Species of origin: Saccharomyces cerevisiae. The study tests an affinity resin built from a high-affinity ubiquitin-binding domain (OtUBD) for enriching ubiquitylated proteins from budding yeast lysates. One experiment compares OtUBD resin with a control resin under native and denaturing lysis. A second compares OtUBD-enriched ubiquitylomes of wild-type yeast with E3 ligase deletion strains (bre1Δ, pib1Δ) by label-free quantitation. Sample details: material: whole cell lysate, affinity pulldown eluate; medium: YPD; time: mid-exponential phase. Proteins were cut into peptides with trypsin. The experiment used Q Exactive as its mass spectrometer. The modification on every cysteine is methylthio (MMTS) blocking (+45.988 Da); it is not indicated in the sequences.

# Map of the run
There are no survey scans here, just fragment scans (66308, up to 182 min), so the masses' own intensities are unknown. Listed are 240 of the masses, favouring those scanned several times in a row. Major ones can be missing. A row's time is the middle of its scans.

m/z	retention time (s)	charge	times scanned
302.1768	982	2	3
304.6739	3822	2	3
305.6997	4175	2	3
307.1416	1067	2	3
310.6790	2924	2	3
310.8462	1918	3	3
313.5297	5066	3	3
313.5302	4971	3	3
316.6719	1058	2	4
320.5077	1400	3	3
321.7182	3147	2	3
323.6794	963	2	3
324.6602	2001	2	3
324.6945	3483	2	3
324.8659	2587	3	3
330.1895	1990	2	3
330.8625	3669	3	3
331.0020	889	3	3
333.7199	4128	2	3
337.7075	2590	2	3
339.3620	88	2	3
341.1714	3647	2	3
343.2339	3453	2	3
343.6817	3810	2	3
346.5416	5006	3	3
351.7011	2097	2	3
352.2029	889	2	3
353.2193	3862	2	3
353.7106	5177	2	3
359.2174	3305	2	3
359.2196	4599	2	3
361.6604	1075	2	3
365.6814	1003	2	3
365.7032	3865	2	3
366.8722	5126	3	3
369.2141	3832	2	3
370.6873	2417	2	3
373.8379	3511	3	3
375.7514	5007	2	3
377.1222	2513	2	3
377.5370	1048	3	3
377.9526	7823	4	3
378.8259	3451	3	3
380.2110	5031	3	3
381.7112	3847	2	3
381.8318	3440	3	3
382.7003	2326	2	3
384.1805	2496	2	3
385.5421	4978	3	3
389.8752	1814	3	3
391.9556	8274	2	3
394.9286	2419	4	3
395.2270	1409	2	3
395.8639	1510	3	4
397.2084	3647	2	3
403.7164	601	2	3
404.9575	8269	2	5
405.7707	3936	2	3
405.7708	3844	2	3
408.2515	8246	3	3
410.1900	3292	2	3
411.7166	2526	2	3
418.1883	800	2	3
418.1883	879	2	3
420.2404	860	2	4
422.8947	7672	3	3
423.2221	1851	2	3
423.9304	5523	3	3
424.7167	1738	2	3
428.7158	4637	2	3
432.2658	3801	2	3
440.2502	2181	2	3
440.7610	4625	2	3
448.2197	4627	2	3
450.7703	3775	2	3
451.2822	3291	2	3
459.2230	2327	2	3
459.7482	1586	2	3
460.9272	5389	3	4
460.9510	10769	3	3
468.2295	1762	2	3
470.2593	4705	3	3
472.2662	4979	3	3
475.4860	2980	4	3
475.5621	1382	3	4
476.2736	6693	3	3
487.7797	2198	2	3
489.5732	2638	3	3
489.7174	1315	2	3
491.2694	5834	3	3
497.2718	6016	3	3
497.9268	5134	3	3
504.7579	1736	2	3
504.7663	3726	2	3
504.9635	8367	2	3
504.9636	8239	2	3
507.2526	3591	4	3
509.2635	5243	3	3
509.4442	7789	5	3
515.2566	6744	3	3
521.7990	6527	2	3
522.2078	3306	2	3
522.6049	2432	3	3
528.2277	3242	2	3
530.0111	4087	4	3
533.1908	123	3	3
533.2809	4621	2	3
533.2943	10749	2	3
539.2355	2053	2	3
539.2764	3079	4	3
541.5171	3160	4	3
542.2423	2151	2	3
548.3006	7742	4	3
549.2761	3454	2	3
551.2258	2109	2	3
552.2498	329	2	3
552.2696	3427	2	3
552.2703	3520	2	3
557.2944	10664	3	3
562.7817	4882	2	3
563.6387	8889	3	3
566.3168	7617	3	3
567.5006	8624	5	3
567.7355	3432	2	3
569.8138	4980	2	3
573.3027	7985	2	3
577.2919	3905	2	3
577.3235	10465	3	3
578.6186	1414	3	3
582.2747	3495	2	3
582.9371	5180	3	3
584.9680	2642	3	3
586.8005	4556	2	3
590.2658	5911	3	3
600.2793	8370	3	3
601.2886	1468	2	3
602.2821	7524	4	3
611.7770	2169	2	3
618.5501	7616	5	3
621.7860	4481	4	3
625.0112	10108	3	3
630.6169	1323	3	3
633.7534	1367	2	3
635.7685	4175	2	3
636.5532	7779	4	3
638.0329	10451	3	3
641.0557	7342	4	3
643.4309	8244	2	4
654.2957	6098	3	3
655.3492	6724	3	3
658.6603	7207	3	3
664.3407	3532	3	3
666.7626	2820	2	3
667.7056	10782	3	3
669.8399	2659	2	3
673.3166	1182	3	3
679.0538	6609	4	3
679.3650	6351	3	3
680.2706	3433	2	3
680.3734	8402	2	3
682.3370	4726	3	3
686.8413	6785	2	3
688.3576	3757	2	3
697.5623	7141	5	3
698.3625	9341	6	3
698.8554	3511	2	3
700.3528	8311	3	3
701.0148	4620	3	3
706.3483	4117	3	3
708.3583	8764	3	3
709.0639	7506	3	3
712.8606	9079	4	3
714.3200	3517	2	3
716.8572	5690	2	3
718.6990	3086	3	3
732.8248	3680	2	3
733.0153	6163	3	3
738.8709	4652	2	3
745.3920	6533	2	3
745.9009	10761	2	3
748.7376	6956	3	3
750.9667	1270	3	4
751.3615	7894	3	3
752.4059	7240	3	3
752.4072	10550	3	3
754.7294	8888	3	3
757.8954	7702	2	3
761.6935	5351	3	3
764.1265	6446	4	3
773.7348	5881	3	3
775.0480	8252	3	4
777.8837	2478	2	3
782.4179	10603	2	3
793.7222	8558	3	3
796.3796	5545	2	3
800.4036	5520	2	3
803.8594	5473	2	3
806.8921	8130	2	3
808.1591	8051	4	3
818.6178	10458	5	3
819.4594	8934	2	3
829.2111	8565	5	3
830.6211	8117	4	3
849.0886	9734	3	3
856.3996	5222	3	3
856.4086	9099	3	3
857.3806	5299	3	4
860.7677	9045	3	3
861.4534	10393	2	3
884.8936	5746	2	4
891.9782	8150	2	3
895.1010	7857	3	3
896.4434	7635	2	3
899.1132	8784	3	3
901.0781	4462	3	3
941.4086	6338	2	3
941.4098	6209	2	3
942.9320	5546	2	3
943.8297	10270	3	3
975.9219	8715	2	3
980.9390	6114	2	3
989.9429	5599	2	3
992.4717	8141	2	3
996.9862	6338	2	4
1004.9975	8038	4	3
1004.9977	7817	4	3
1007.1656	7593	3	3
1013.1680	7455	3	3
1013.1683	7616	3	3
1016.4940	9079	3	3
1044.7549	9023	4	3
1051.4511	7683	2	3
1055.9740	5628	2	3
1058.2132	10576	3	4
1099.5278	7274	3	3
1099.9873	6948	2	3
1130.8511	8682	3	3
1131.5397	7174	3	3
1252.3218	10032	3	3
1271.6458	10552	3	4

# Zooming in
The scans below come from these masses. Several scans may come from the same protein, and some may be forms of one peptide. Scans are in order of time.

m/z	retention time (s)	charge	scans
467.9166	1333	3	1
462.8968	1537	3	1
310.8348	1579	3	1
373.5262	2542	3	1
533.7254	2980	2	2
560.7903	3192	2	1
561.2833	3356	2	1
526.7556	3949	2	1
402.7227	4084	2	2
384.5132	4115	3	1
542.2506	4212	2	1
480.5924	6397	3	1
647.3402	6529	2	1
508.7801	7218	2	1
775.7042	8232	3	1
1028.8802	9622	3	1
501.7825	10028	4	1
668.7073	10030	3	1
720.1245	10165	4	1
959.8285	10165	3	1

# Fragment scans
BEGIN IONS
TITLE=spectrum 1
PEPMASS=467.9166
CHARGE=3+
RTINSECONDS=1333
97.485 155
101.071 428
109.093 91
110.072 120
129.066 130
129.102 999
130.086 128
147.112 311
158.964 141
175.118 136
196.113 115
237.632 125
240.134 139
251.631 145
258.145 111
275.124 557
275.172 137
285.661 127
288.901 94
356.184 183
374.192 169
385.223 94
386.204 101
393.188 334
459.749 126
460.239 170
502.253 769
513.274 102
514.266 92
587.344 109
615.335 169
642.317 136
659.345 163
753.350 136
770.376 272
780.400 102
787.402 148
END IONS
Interpretation: HHVQIQQQQQK
Chance of being right: 99%
Protein: SWI/SNF chromatin-remodeling complex subunit SNF5 (SNF5, P18480)
Marked peaks: [(147.112, "y(1) +K"), (275.172, "y(2) +Q"), (659.345, "y(5) +QQQ"), (787.402, "y(6) +Q"), (275.124, "b(2) +HH"), (374.192, "b(3) +V"), (502.253, "b(4) +Q"), (251.631, "b(4)^2"), (615.335, "b(5) +I"), (129.102, "y(1)-H2O"), (130.086, "y(1)-NH3"), (258.145, "y(2)-NH3"), (386.204, "y(3)-NH3"), (513.274, "y(4)-H2O"), (514.266, "y(4)-NH3"), (642.317, "y(5)-NH3"), (770.376, "y(6)-NH3"), (356.184, "b(3)-H2O"), (101.071, "Imm-Q"), (110.072, "Imm-H")]

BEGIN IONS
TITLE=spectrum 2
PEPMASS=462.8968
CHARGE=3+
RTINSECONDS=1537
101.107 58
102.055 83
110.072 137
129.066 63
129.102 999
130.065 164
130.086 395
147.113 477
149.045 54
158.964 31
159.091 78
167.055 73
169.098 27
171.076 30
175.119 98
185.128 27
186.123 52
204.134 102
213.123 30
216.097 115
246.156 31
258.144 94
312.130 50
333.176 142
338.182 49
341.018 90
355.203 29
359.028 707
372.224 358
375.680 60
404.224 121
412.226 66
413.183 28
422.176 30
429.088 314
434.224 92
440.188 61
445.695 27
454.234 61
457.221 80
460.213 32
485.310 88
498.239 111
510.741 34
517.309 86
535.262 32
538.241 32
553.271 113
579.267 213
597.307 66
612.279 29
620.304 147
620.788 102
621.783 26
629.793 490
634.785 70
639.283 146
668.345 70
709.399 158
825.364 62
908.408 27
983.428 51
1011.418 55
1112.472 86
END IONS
Interpretation: KTHREDWTGEK
Chance of being right: 99%
Protein: Vacuolar transporter chaperone complex subunit 4 (VTC4, P47075)
Marked peaks: [(147.113, "y(1) +K"), (333.176, "y(3) +GE"), (434.224, "y(4) +T"), (620.304, "y(5) +W"), (510.741, "y(8)^2 +RED"), (579.267, "y(9)^2 +H"), (629.793, "y(10)^2 +T"), (620.788, "b(10)^2"), (129.102, "y(1)-H2O"), (130.086, "y(1)-NH3"), (258.144, "y(2)-H2O"), (213.123, "b(2)-NH3"), (375.680, "b(6)-NH3^2"), (612.279, "b(10)-NH3^2"), (101.107, "a(1)"), (457.221, "p-NH3^3"), (102.055, "Imm-E"), (110.072, "Imm-H"), (159.091, "Imm-W")]
Apparently also in the isolation window: TNSHLPAGK/2 at m/z 462.75, with y(2) 204.134, b(2) 216.097, y(4) 372.224, b(4) 440.188, y(5) 485.310, b(5) 553.271, y(7) 709.399

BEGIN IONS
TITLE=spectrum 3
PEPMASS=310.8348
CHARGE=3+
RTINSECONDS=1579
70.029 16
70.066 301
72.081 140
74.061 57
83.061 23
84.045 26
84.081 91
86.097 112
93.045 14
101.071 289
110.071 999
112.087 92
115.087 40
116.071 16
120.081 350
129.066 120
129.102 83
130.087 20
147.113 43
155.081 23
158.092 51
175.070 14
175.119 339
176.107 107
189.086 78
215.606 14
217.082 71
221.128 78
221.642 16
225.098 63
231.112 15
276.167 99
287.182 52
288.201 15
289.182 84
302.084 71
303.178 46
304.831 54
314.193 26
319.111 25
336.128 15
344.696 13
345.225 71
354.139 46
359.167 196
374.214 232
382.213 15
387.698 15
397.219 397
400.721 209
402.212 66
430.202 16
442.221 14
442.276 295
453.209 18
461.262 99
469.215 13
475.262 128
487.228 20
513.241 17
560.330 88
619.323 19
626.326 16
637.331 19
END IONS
Interpretation: HSEVFRR
Chance of being right: 98%
Protein: Vacuolar transporter chaperone complex subunit 4 (VTC4, P47075)
Marked peaks: [(175.119, "y(1) +R"), (289.182, "y(4)^2 +VFR"), (397.219, "y(6)^2 +SE"), (225.098, "b(2) +HS"), (354.139, "b(3) +E"), (453.209, "b(4) +V"), (158.092, "y(1)-NH3"), (314.193, "y(2)-NH3"), (461.262, "y(3)-NH3"), (560.330, "y(4)-NH3"), (344.696, "y(5)-H2O^2"), (336.128, "b(3)-H2O"), (304.831, "p-H2O^3"), (189.086, "SE-CO internal"), (217.082, "SE internal"), (72.081, "Imm-V"), (84.045, "Imm-E-H2O"), (110.071, "Imm-H"), (112.087, "Imm-R-NH3"), (120.081, "Imm-F")]

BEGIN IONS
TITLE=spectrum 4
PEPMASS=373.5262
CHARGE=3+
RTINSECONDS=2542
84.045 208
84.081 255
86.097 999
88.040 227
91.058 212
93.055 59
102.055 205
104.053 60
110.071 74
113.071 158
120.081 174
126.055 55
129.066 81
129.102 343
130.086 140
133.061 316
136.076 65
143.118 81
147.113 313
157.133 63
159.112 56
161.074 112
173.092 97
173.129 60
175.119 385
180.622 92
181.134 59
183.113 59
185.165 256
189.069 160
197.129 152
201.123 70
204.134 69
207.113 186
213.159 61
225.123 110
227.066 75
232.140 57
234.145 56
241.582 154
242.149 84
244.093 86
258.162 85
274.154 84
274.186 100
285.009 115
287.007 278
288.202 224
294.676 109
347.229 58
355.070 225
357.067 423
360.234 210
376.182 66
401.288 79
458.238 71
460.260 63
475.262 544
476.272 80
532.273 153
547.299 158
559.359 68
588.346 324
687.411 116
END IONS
Interpretation: DQGMVIN[Deamidated]GKR
Chance of being right: 99%
Protein: Protein transport protein SEC61 (SEC61, P32915)
Marked peaks: [(175.119, "y(1) +R"), (360.234, "y(3) +GK"), (180.622, "y(3)^2"), (475.262, "y(4) +N[Deamidated]"), (588.346, "y(5) +I"), (294.676, "y(5)^2"), (687.411, "y(6) +V"), (244.093, "b(2) +DQ"), (458.238, "y(4)-NH3"), (227.066, "b(2)-NH3"), (88.040, "a(1)"), (84.045, "Imm-Q-NH3"), (84.081, "Imm-K-NH3"), (86.097, "Imm-L/I"), (104.053, "Imm-M")]

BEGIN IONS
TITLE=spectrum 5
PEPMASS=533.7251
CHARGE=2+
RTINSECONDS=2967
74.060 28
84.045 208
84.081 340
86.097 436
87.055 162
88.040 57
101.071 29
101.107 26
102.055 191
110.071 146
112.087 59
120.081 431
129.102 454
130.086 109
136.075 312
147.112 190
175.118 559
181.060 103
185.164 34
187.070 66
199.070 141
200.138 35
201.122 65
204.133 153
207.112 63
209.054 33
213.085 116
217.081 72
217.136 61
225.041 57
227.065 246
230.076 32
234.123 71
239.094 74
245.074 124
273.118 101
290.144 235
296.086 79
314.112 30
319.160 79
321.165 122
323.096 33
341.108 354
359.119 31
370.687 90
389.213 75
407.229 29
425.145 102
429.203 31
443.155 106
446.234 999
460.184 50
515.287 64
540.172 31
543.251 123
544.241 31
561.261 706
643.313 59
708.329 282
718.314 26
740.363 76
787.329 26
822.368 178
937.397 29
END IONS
Interpretation: EDNFDGVDR
Chance of being right: 99%
Protein: Vacuolar transporter chaperone complex subunit 4 (VTC4, P47075)
Marked peaks: [(175.118, "y(1) +R"), (290.144, "y(2) +D"), (389.213, "y(3) +V"), (446.234, "y(4) +G"), (561.261, "y(5) +D"), (708.329, "y(6) +F"), (822.368, "y(7) +N"), (937.397, "y(8) +D"), (245.074, "b(2) +ED"), (359.119, "b(3) +N"), (273.118, "y(2)-NH3"), (543.251, "y(5)-H2O"), (227.065, "b(2)-H2O"), (341.108, "b(3)-H2O"), (102.055, "a(1)"), (217.081, "a(2)"), (230.076, "DN internal"), (84.045, "Imm-E-H2O"), (87.055, "Imm-N"), (88.040, "Imm-D"), (112.087, "Imm-R-NH3"), (120.081, "Imm-F")]

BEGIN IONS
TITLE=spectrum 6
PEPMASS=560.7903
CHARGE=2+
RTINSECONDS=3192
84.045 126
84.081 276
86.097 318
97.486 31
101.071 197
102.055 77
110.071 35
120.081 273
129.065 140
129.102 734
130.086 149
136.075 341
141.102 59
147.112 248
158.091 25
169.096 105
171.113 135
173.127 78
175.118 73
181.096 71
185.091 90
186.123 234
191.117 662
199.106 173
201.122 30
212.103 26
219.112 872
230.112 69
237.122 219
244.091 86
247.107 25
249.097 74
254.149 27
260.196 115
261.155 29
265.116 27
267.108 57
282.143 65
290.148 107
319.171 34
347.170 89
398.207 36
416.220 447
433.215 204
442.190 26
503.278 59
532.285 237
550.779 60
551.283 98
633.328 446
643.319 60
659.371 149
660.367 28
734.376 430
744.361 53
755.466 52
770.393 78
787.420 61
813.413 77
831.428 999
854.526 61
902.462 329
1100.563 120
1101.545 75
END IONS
Interpretation: AFAPTTVNSGR
Chance of being right: 99%
Protein: Protein transport protein SEC61 (SEC61, P32915)
Marked peaks: [(175.118, "y(1) +R"), (319.171, "y(3) +SG"), (433.215, "y(4) +N"), (532.285, "y(5) +V"), (633.328, "y(6) +T"), (734.376, "y(7) +T"), (831.428, "y(8) +P"), (416.220, "y(8)^2"), (902.462, "y(9) +A"), (219.112, "b(2) +AF"), (290.148, "b(3) +A"), (158.091, "y(1)-NH3"), (813.413, "y(8)-H2O"), (191.117, "a(2)"), (141.102, "AP-CO internal"), (169.096, "AP internal"), (171.113, "PT-CO internal"), (173.127, "TV-CO internal"), (181.096, "PT-H2O internal"), (199.106, "PT internal"), (201.122, "TV internal"), (120.081, "Imm-F")]

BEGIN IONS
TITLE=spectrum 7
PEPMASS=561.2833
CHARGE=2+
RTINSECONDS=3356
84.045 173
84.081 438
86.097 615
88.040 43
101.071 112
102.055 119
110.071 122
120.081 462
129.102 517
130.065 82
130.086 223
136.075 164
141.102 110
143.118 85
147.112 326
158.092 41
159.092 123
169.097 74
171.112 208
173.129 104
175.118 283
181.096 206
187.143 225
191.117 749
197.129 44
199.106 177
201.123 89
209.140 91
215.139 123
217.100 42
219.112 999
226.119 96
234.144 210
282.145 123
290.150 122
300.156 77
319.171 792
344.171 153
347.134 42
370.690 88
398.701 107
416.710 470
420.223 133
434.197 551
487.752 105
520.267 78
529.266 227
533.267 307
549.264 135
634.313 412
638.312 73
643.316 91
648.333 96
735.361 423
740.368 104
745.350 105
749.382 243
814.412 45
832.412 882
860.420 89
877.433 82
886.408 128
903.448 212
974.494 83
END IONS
Relative to scan 6, this peptide measures about 0.99 Da heavier. Shared peaks include scan 6's b(2), b(3), y(1) and y(3). Moved by the same mass: scan 6's y(4) to 434.197, y(5) to 533.267, y(6) to 634.313, y(7) to 735.361, y(8) to 832.412.
Interpretation: AFAPTTVN[Deamidated]SGR
Chance of being right: 99%
Protein: Protein transport protein SEC61 (SEC61, P32915)
Marked peaks: [(175.118, "y(1) +R"), (319.171, "y(3) +SG"), (434.197, "y(4) +N[Deamidated]"), (533.267, "y(5) +V"), (634.313, "y(6) +T"), (735.361, "y(7) +T"), (832.412, "y(8) +P"), (416.710, "y(8)^2"), (903.448, "y(9) +A"), (219.112, "b(2) +AF"), (290.150, "b(3) +A"), (158.092, "y(1)-NH3"), (191.117, "a(2)"), (141.102, "AP-CO internal"), (169.097, "AP internal"), (171.112, "PT-CO internal"), (173.129, "TV-CO internal"), (181.096, "PT-H2O internal"), (199.106, "PT internal"), (201.123, "TV internal"), (282.145, "PTT-H2O internal"), (300.156, "PTT internal"), (120.081, "Imm-F")]

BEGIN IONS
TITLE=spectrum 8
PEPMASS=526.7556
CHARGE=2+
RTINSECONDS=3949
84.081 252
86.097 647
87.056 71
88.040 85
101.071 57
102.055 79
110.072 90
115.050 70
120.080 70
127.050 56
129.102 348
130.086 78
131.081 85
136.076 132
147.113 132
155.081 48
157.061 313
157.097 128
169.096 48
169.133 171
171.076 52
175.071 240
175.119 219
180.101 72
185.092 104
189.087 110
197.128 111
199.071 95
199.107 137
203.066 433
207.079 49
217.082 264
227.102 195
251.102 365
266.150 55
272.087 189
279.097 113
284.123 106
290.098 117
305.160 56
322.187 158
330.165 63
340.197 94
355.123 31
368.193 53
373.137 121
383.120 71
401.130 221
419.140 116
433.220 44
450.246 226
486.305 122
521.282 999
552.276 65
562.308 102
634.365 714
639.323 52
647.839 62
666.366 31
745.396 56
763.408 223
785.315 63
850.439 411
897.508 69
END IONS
Interpretation: SDSEIAQFR
Chance of being right: 99%
Protein: ATP-dependent RNA helicase DBP2 (DBP2, P24783)
Marked peaks: [(175.119, "y(1) +R"), (322.187, "y(2) +F"), (450.246, "y(3) +Q"), (521.282, "y(4) +A"), (634.365, "y(5) +I"), (763.408, "y(6) +E"), (850.439, "y(7) +S"), (203.066, "b(2) +SD"), (290.098, "b(3) +S"), (419.140, "b(4) +E"), (305.160, "y(2)-NH3"), (433.220, "y(3)-NH3"), (745.396, "y(6)-H2O"), (272.087, "b(3)-H2O"), (401.130, "b(4)-H2O"), (175.071, "a(2)"), (189.087, "SE-CO internal"), (199.071, "SE-H2O internal"), (217.082, "SE internal"), (330.165, "SEI internal"), (86.097, "Imm-L/I"), (88.040, "Imm-D"), (101.071, "Imm-Q"), (102.055, "Imm-E"), (120.080, "Imm-F")]

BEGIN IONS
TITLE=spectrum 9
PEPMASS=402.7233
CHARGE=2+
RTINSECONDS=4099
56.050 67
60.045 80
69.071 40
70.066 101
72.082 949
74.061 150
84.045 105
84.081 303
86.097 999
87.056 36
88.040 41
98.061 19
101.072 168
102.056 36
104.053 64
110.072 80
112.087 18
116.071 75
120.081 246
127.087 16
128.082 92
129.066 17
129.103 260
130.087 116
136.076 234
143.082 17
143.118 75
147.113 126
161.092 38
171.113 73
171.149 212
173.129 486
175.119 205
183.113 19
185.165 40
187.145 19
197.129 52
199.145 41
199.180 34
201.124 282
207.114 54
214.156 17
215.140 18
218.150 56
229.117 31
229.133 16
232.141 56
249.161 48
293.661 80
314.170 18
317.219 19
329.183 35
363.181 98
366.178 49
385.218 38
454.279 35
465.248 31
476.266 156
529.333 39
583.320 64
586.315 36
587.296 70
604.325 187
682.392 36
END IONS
Interpretation: SLQIMGR
Chance of being right: 99%
Protein: Protein DSS4 (DSS4, P32601)
Marked peaks: [(175.119, "y(1) +R"), (232.141, "y(2) +G"), (363.181, "y(3) +M"), (476.266, "y(4) +I"), (604.325, "y(5) +Q"), (201.124, "b(2) +SL"), (329.183, "b(3) +Q"), (587.296, "y(5)-NH3"), (183.113, "b(2)-H2O"), (60.045, "a(1)"), (173.129, "a(2)"), (84.045, "Imm-Q-NH3"), (86.097, "Imm-L/I"), (101.072, "Imm-Q"), (104.053, "Imm-M"), (112.087, "Imm-R-NH3")]

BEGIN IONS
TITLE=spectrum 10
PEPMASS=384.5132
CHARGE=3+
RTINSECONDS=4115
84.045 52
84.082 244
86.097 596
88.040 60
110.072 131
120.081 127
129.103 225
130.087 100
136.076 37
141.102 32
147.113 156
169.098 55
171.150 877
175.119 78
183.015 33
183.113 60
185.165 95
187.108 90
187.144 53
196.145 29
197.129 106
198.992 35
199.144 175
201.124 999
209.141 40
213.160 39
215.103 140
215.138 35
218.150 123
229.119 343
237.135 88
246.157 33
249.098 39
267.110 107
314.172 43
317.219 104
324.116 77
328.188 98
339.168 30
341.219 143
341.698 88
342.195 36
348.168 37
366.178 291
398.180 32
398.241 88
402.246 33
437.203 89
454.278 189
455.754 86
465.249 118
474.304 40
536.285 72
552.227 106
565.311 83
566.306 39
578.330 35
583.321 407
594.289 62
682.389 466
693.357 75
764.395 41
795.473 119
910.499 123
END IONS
Interpretation: QLDDKDICR
Chance of being right: 90%
Protein: Vacuolar transporter chaperone complex subunit 4 (VTC4, P47075)
Marked peaks: [(175.119, "y(1) +R"), (324.116, "y(2) +C"), (437.203, "y(3) +I"), (552.227, "y(4) +D"), (398.180, "y(6)^2 +DK"), (339.168, "b(3)-H2O"), (84.045, "Imm-Q-NH3"), (84.082, "Imm-K-NH3"), (86.097, "Imm-L/I"), (88.040, "Imm-D")]

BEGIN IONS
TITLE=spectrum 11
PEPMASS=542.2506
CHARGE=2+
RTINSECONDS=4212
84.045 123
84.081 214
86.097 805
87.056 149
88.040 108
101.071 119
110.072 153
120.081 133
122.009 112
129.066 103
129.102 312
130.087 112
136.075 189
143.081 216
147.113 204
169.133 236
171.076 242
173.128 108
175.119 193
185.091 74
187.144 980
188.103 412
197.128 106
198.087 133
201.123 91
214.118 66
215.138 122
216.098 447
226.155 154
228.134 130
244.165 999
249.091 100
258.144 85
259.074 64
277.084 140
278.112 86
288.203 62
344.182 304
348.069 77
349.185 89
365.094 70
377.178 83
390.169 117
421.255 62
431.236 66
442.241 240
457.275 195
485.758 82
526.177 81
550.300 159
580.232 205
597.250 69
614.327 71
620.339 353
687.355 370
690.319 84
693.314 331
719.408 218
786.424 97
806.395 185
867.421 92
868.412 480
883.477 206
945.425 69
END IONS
Interpretation: NTCVYGGVPK
Chance of being right: 99%
Protein: ATP-dependent RNA helicase DBP2 (DBP2, P24783)
Marked peaks: [(147.113, "y(1) +K"), (244.165, "y(2) +P"), (457.275, "y(5) +GGV"), (620.339, "y(6) +Y"), (719.408, "y(7) +V"), (868.412, "y(8) +C"), (216.098, "b(2) +NT"), (365.094, "b(3) +C"), (129.102, "y(1)-H2O"), (130.087, "y(1)-NH3"), (226.155, "y(2)-H2O"), (198.087, "b(2)-H2O"), (348.069, "b(3)-NH3"), (87.056, "a(1)"), (188.103, "a(2)"), (214.118, "GGV internal"), (278.112, "YGG internal"), (377.178, "VYGG internal"), (84.081, "Imm-K-NH3"), (136.075, "Imm-Y")]

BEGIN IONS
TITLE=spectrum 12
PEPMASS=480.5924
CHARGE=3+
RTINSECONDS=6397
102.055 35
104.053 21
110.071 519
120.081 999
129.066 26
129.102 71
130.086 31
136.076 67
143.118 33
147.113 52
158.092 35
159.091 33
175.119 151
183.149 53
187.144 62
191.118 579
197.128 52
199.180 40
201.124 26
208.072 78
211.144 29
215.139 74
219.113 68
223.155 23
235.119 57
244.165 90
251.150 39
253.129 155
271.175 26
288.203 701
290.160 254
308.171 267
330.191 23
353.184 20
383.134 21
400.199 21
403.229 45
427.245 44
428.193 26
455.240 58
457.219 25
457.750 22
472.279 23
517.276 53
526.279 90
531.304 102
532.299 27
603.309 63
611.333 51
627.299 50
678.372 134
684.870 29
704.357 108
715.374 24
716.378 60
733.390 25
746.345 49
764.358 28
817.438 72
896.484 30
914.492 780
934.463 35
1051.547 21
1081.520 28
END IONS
Interpretation: AFGIHPLTAEDIR
Chance of being right: 99%
Protein: Magnesium transporter ALR1 (ALR1, Q08269)
Marked peaks: [(175.119, "y(1) +R"), (288.203, "y(2) +I"), (403.229, "y(3) +D"), (603.309, "y(5) +AE"), (704.357, "y(6) +T"), (817.438, "y(7) +L"), (914.492, "y(8) +P"), (457.750, "y(8)^2"), (1051.547, "y(9) +H"), (611.333, "y(11)^2 +GI"), (684.870, "y(12)^2 +F"), (219.113, "b(2) +AF"), (526.279, "b(5) +GIH"), (158.092, "y(1)-NH3"), (271.175, "y(2)-NH3"), (896.484, "y(8)-H2O"), (517.276, "y(9)-H2O^2"), (191.118, "a(2)"), (183.149, "PL-CO internal"), (187.144, "LT-CO internal"), (197.128, "LT-H2O internal"), (211.144, "PL internal"), (215.139, "LT internal"), (223.155, "IH-CO internal"), (235.119, "HP internal"), (251.150, "IH internal"), (308.171, "GIH internal"), (455.240, "FGIH internal"), (627.299, "PLTAED internal"), (102.055, "Imm-E"), (110.071, "Imm-H"), (120.081, "Imm-F")]

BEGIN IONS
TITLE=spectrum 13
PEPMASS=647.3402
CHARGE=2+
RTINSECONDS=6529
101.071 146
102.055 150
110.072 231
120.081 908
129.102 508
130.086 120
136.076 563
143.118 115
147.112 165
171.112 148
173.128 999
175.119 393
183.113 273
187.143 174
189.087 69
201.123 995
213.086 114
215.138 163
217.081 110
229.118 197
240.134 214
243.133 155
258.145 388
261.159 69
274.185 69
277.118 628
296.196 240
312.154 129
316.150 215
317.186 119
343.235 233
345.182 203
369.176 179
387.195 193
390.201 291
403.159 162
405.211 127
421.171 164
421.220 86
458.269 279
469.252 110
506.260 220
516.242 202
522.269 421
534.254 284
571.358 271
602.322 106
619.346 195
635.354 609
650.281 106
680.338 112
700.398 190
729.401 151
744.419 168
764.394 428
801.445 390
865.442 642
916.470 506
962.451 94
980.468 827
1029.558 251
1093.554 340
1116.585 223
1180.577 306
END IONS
Interpretation: ISLDTELTM[Oxidation]VR
Chance of being right: 99%
Protein: Vacuolar transporter chaperone complex subunit 4 (VTC4, P47075)
Marked peaks: [(175.119, "y(1) +R"), (274.185, "y(2) +V"), (421.220, "y(3) +M[Oxidation]"), (522.269, "y(4) +T"), (635.354, "y(5) +L"), (764.394, "y(6) +E"), (865.442, "y(7) +T"), (980.468, "y(8) +D"), (1093.554, "y(9) +L"), (1180.577, "y(10) +S"), (201.123, "b(2) +IS"), (458.269, "y(4)-CH4SO"), (571.358, "y(5)-CH4SO"), (700.398, "y(6)-CH4SO"), (801.445, "y(7)-CH4SO"), (916.470, "y(8)-CH4SO"), (962.451, "y(8)-H2O"), (1029.558, "y(9)-CH4SO"), (1116.585, "y(10)-CH4SO"), (183.113, "b(2)-H2O"), (296.196, "b(3)-H2O"), (173.128, "a(2)"), (316.150, "SLD internal"), (102.055, "Imm-E")]

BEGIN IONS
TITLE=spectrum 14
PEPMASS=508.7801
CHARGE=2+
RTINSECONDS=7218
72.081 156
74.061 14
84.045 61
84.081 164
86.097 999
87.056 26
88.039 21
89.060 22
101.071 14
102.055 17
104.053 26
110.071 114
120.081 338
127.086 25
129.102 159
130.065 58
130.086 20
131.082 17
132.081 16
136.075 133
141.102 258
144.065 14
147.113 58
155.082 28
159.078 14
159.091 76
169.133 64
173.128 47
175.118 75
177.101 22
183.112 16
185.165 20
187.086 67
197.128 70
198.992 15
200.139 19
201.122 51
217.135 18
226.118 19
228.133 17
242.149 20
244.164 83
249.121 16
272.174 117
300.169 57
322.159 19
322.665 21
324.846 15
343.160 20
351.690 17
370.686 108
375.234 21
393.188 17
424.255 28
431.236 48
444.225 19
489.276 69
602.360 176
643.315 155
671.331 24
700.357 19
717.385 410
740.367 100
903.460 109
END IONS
Interpretation: LWDLNLSR
Chance of being right: 99%
Protein: CCR4-associated factor 4 (CAF4, P36130)
Marked peaks: [(175.118, "y(1) +R"), (375.234, "y(3) +LS"), (489.276, "y(4) +N"), (602.360, "y(5) +L"), (717.385, "y(6) +D"), (903.460, "y(7) +W"), (300.169, "b(2) +LW"), (700.357, "y(6)-NH3"), (272.174, "a(2)"), (173.128, "LS-CO internal"), (183.112, "LS-H2O internal"), (200.139, "LN-CO internal"), (201.122, "LS internal"), (228.133, "LN internal"), (343.160, "DLN internal"), (86.097, "Imm-L/I"), (87.056, "Imm-N"), (88.039, "Imm-D"), (159.091, "Imm-W")]

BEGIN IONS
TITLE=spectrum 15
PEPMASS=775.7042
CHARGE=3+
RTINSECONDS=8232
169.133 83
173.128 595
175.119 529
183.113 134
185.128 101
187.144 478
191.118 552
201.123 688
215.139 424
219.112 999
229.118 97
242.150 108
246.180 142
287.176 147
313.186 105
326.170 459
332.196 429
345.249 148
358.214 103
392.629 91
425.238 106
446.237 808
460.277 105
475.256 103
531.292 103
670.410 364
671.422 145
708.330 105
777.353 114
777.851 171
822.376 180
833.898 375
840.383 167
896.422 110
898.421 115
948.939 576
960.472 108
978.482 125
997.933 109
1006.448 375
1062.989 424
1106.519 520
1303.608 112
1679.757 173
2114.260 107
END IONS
Against scan 5, the neutral mass is about 1258.66 Da heavier. The peaks in common include scan 5's y(1), y(4), y(6) and y(7).
Interpretation: ISLDTELTMVREDNFDGVDR
Chance of being right: 99%
Protein: Vacuolar transporter chaperone complex subunit 4 (VTC4, P47075)
Marked peaks: [(175.119, "y(1) +R"), (446.237, "y(4) +GVD"), (708.330, "y(6) +FD"), (822.376, "y(7) +N"), (777.353, "y(13)^2"), (833.898, "y(14)^2 +L"), (898.421, "y(15)^2 +E"), (948.939, "y(16)^2 +T"), (1006.448, "y(17)^2 +D"), (1062.989, "y(18)^2 +L"), (1106.519, "y(19)^2 +S"), (201.123, "b(2) +IS"), (1303.608, "y(11)-H2O"), (997.933, "y(17)-NH3^2"), (183.113, "b(2)-H2O"), (173.128, "a(2)"), (187.144, "LT-CO internal"), (215.139, "LT internal"), (229.118, "LD internal"), (777.851, "y(13)^2+i")]

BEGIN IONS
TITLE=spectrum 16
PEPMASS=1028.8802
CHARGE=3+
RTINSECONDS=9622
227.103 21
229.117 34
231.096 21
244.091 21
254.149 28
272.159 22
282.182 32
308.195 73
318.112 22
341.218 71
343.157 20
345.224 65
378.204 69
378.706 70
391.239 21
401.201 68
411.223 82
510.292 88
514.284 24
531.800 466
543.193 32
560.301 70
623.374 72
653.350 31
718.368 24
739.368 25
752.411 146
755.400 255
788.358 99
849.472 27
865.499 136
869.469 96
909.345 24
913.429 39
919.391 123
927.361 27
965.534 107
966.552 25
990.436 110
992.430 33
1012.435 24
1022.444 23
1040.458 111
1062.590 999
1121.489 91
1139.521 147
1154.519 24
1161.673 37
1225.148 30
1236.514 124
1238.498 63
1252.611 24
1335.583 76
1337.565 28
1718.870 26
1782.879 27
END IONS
Interpretation: no reliable match

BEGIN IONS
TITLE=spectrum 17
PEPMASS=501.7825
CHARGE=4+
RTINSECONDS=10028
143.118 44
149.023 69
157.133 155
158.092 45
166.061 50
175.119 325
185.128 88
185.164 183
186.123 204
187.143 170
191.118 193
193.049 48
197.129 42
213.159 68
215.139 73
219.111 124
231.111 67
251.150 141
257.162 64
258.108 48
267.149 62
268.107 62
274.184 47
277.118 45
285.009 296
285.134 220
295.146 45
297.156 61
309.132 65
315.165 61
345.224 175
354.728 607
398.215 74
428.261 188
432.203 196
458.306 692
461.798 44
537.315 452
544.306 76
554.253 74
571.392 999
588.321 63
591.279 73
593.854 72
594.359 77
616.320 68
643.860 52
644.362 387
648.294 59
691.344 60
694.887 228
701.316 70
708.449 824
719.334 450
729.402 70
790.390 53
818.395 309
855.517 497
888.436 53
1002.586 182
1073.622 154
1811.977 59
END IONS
Interpretation: GKEFEGAVIAFFHLLAVR
Chance of being right: 99%
Protein: Protein transport protein SEC61 (SEC61, P32915)
Marked peaks: [(175.119, "y(1) +R"), (274.184, "y(2) +V"), (345.224, "y(3) +A"), (458.306, "y(4) +L"), (571.392, "y(5) +L"), (708.449, "y(6) +H"), (354.728, "y(6)^2"), (855.517, "y(7) +F"), (428.261, "y(7)^2"), (1002.586, "y(8) +F"), (1073.622, "y(9) +A"), (537.315, "y(9)^2"), (593.854, "y(10)^2 +I"), (186.123, "b(2) +GK"), (315.165, "b(3) +E"), (591.279, "b(5) +FE"), (648.294, "b(6) +G"), (719.334, "b(7) +A"), (818.395, "b(8) +V"), (158.092, "y(1)-NH3"), (257.162, "y(2)-NH3"), (297.156, "b(3)-H2O"), (701.316, "b(7)-H2O"), (1811.977, "b(17)-H2O"), (691.344, "a(7)"), (157.133, "IA-CO internal"), (185.128, "IA internal"), (185.164, "VI-CO internal"), (191.118, "AF-CO internal"), (213.159, "VI internal"), (219.111, "AF internal"), (251.150, "HL internal"), (258.108, "EGA internal"), (277.118, "EF internal"), (285.134, "FH internal"), (398.215, "FHL internal"), (432.203, "FFH internal"), (594.359, "y(10)^2+i")]

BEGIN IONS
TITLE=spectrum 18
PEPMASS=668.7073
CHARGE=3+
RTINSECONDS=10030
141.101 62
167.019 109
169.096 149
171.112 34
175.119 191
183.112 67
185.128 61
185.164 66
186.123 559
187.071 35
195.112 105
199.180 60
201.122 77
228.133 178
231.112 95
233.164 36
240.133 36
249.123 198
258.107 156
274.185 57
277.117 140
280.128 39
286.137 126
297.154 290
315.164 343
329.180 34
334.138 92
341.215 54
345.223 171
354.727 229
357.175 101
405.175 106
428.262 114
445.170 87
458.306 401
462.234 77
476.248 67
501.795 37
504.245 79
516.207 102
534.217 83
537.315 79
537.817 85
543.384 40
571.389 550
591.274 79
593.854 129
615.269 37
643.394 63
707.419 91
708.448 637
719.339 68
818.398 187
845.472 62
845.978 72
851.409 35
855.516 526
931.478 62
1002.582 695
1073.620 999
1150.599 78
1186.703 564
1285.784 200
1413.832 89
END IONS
The same neutral mass as scan 17, at another charge and at about the same time. The peaks in common include scan 17's y(6), y(6)^2, y(7), y(7)^2, y(8), y(9), y(9)^2 and y(10)^2.
Interpretation: GKEFEGAVIAFFHLLAVR
Chance of being right: 99%
Protein: Protein transport protein SEC61 (SEC61, P32915)
Marked peaks: [(175.119, "y(1) +R"), (274.185, "y(2) +V"), (345.223, "y(3) +A"), (458.306, "y(4) +L"), (571.389, "y(5) +L"), (708.448, "y(6) +H"), (354.727, "y(6)^2"), (855.516, "y(7) +F"), (428.262, "y(7)^2"), (1002.582, "y(8) +F"), (501.795, "y(8)^2"), (1073.620, "y(9) +A"), (537.315, "y(9)^2"), (1186.703, "y(10) +I"), (593.854, "y(10)^2"), (1285.784, "y(11) +V"), (643.394, "y(11)^2"), (1413.832, "y(13) +GA"), (707.419, "y(13)^2"), (845.472, "y(15)^2 +FE"), (186.123, "b(2) +GK"), (315.164, "b(3) +E"), (462.234, "b(4) +F"), (591.274, "b(5) +E"), (719.339, "b(7) +GA"), (818.398, "b(8) +V"), (931.478, "b(9) +I"), (169.096, "b(2)-NH3"), (297.154, "b(3)-H2O"), (171.112, "AV internal"), (185.128, "IA internal"), (187.071, "EG internal"), (228.133, "GAV internal"), (249.123, "EF-CO internal"), (258.107, "EGA internal"), (277.117, "EF internal"), (334.138, "FEG internal"), (341.215, "GAVI internal"), (357.175, "EGAV internal"), (405.175, "FEGA internal"), (537.817, "y(9)^2+i"), (845.978, "y(15)^2+i")]

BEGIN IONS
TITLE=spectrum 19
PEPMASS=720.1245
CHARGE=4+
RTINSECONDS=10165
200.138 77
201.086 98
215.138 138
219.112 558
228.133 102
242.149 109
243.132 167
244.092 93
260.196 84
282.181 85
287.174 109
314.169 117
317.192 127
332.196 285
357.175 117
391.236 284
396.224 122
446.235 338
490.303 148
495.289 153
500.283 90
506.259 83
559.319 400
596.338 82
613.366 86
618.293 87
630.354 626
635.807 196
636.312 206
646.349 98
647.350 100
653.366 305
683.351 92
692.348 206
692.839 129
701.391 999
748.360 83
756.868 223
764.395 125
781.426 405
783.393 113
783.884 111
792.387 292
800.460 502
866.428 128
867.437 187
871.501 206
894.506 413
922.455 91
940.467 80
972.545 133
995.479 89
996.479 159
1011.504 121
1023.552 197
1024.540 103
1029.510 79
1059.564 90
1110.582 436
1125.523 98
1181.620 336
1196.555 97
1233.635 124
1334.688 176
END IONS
Interpretation: EGKKPMNEIENLEALASEIQYVMLK
Chance of being right: 99%
Protein: Vacuolar transporter chaperone complex subunit 4 (VTC4, P47075)
Marked peaks: [(260.196, "y(2) +LK"), (391.236, "y(3) +M"), (490.303, "y(4) +V"), (653.366, "y(5) +Y"), (781.426, "y(6) +Q"), (894.506, "y(7) +I"), (1023.552, "y(8) +E"), (1110.582, "y(9) +S"), (1181.620, "y(10) +A"), (635.807, "b(11)^2"), (692.348, "b(12)^2 +L"), (756.868, "b(13)^2 +E"), (792.387, "b(14)^2 +A"), (764.395, "y(6)-NH3"), (748.360, "b(13)-NH3^2"), (287.174, "a(3)"), (314.169, "LEA internal"), (357.175, "NEI internal"), (636.312, "b(11)^2+i")]

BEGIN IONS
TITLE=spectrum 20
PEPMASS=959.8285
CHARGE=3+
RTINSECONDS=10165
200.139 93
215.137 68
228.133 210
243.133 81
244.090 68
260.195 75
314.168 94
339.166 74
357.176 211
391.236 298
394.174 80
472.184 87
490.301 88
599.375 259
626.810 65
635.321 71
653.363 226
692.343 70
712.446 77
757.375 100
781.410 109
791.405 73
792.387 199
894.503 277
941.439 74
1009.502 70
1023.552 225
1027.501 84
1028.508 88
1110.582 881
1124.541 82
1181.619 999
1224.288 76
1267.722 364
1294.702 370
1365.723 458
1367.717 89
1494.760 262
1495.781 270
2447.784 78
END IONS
The same neutral mass as scan 19, at another charge and at about the same time. The peaks in common include scan 19's y(3), y(4), y(5), y(6), y(7), y(8), y(9) and y(10).
Interpretation: EGKKPMNEIENLEALASEIQYVMLK
Chance of being right: 90%
Protein: Vacuolar transporter chaperone complex subunit 4 (VTC4, P47075)
Marked peaks: [(260.195, "y(2) +LK"), (391.236, "y(3) +M"), (490.301, "y(4) +V"), (653.363, "y(5) +Y"), (781.410, "y(6) +Q"), (894.503, "y(7) +I"), (1023.552, "y(8) +E"), (1110.582, "y(9) +S"), (1181.619, "y(10) +A"), (1294.702, "y(11) +L"), (1365.723, "y(12) +A"), (1494.760, "y(13) +E"), (1027.501, "b(9)"), (692.343, "b(12)^2 +ENL"), (792.387, "b(14)^2 +EA"), (1009.502, "b(9)-H2O"), (626.810, "b(11)-H2O^2"), (200.139, "NL-CO internal"), (215.137, "EI-CO internal"), (228.133, "NL internal"), (243.133, "EI internal"), (244.090, "NE internal"), (314.168, "LEA internal"), (339.166, "NEI-H2O internal"), (357.176, "NEI internal"), (394.174, "YVM internal"), (472.184, "PMNE internal"), (1028.508, "b(9)+i")]

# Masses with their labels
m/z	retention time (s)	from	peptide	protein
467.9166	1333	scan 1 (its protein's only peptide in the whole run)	HHVQIQQQQQK	SNF5 (rests on one peptide)
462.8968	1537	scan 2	KTHREDWTGEK	VTC4
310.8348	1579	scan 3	HSEVFRR	VTC4
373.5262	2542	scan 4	DQGMVIN[Deamidated]GKR	SEC61
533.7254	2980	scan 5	EDNFDGVDR	VTC4
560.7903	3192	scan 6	AFAPTTVNSGR	SEC61
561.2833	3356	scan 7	AFAPTTVN[Deamidated]SGR	SEC61
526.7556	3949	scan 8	SDSEIAQFR	DBP2
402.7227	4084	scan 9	SLQIMGR	DSS4
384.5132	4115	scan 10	QLDDKDICR	VTC4
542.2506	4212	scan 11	NTCVYGGVPK	DBP2
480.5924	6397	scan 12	AFGIHPLTAEDIR	ALR1
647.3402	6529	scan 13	ISLDTELTM[Oxidation]VR	VTC4
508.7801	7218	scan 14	LWDLNLSR	CAF4
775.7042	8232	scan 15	ISLDTELTMVREDNFDGVDR	VTC4
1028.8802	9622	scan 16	unknown	-
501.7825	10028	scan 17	GKEFEGAVIAFFHLLAVR	SEC61
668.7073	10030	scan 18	GKEFEGAVIAFFHLLAVR	SEC61
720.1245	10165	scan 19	EGKKPMNEIENLEALASEIQYVMLK	VTC4
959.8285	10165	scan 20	EGKKPMNEIENLEALASEIQYVMLK	VTC4

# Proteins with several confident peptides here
- Scans 2, 3, 5, 10, 13, 15, 19 and 20: 7 peptides of Vacuolar transporter chaperone complex subunit 4 (VTC4, P47075). These scans cover residues 67-73, 281-291, 324-348, 374-393 and 411-419 of its 721 residues.
- Scans 4, 6, 7, 17 and 18: 3 peptides of Protein transport protein SEC61 (SEC61, P32915). These scans cover residues 197-225 and 397-406 of its 480 residues.
- Scans 8 and 11: 2 peptides of ATP-dependent RNA helicase DBP2 (DBP2, P24783). These scans cover residues 88-96 and 217-226 of its 546 residues.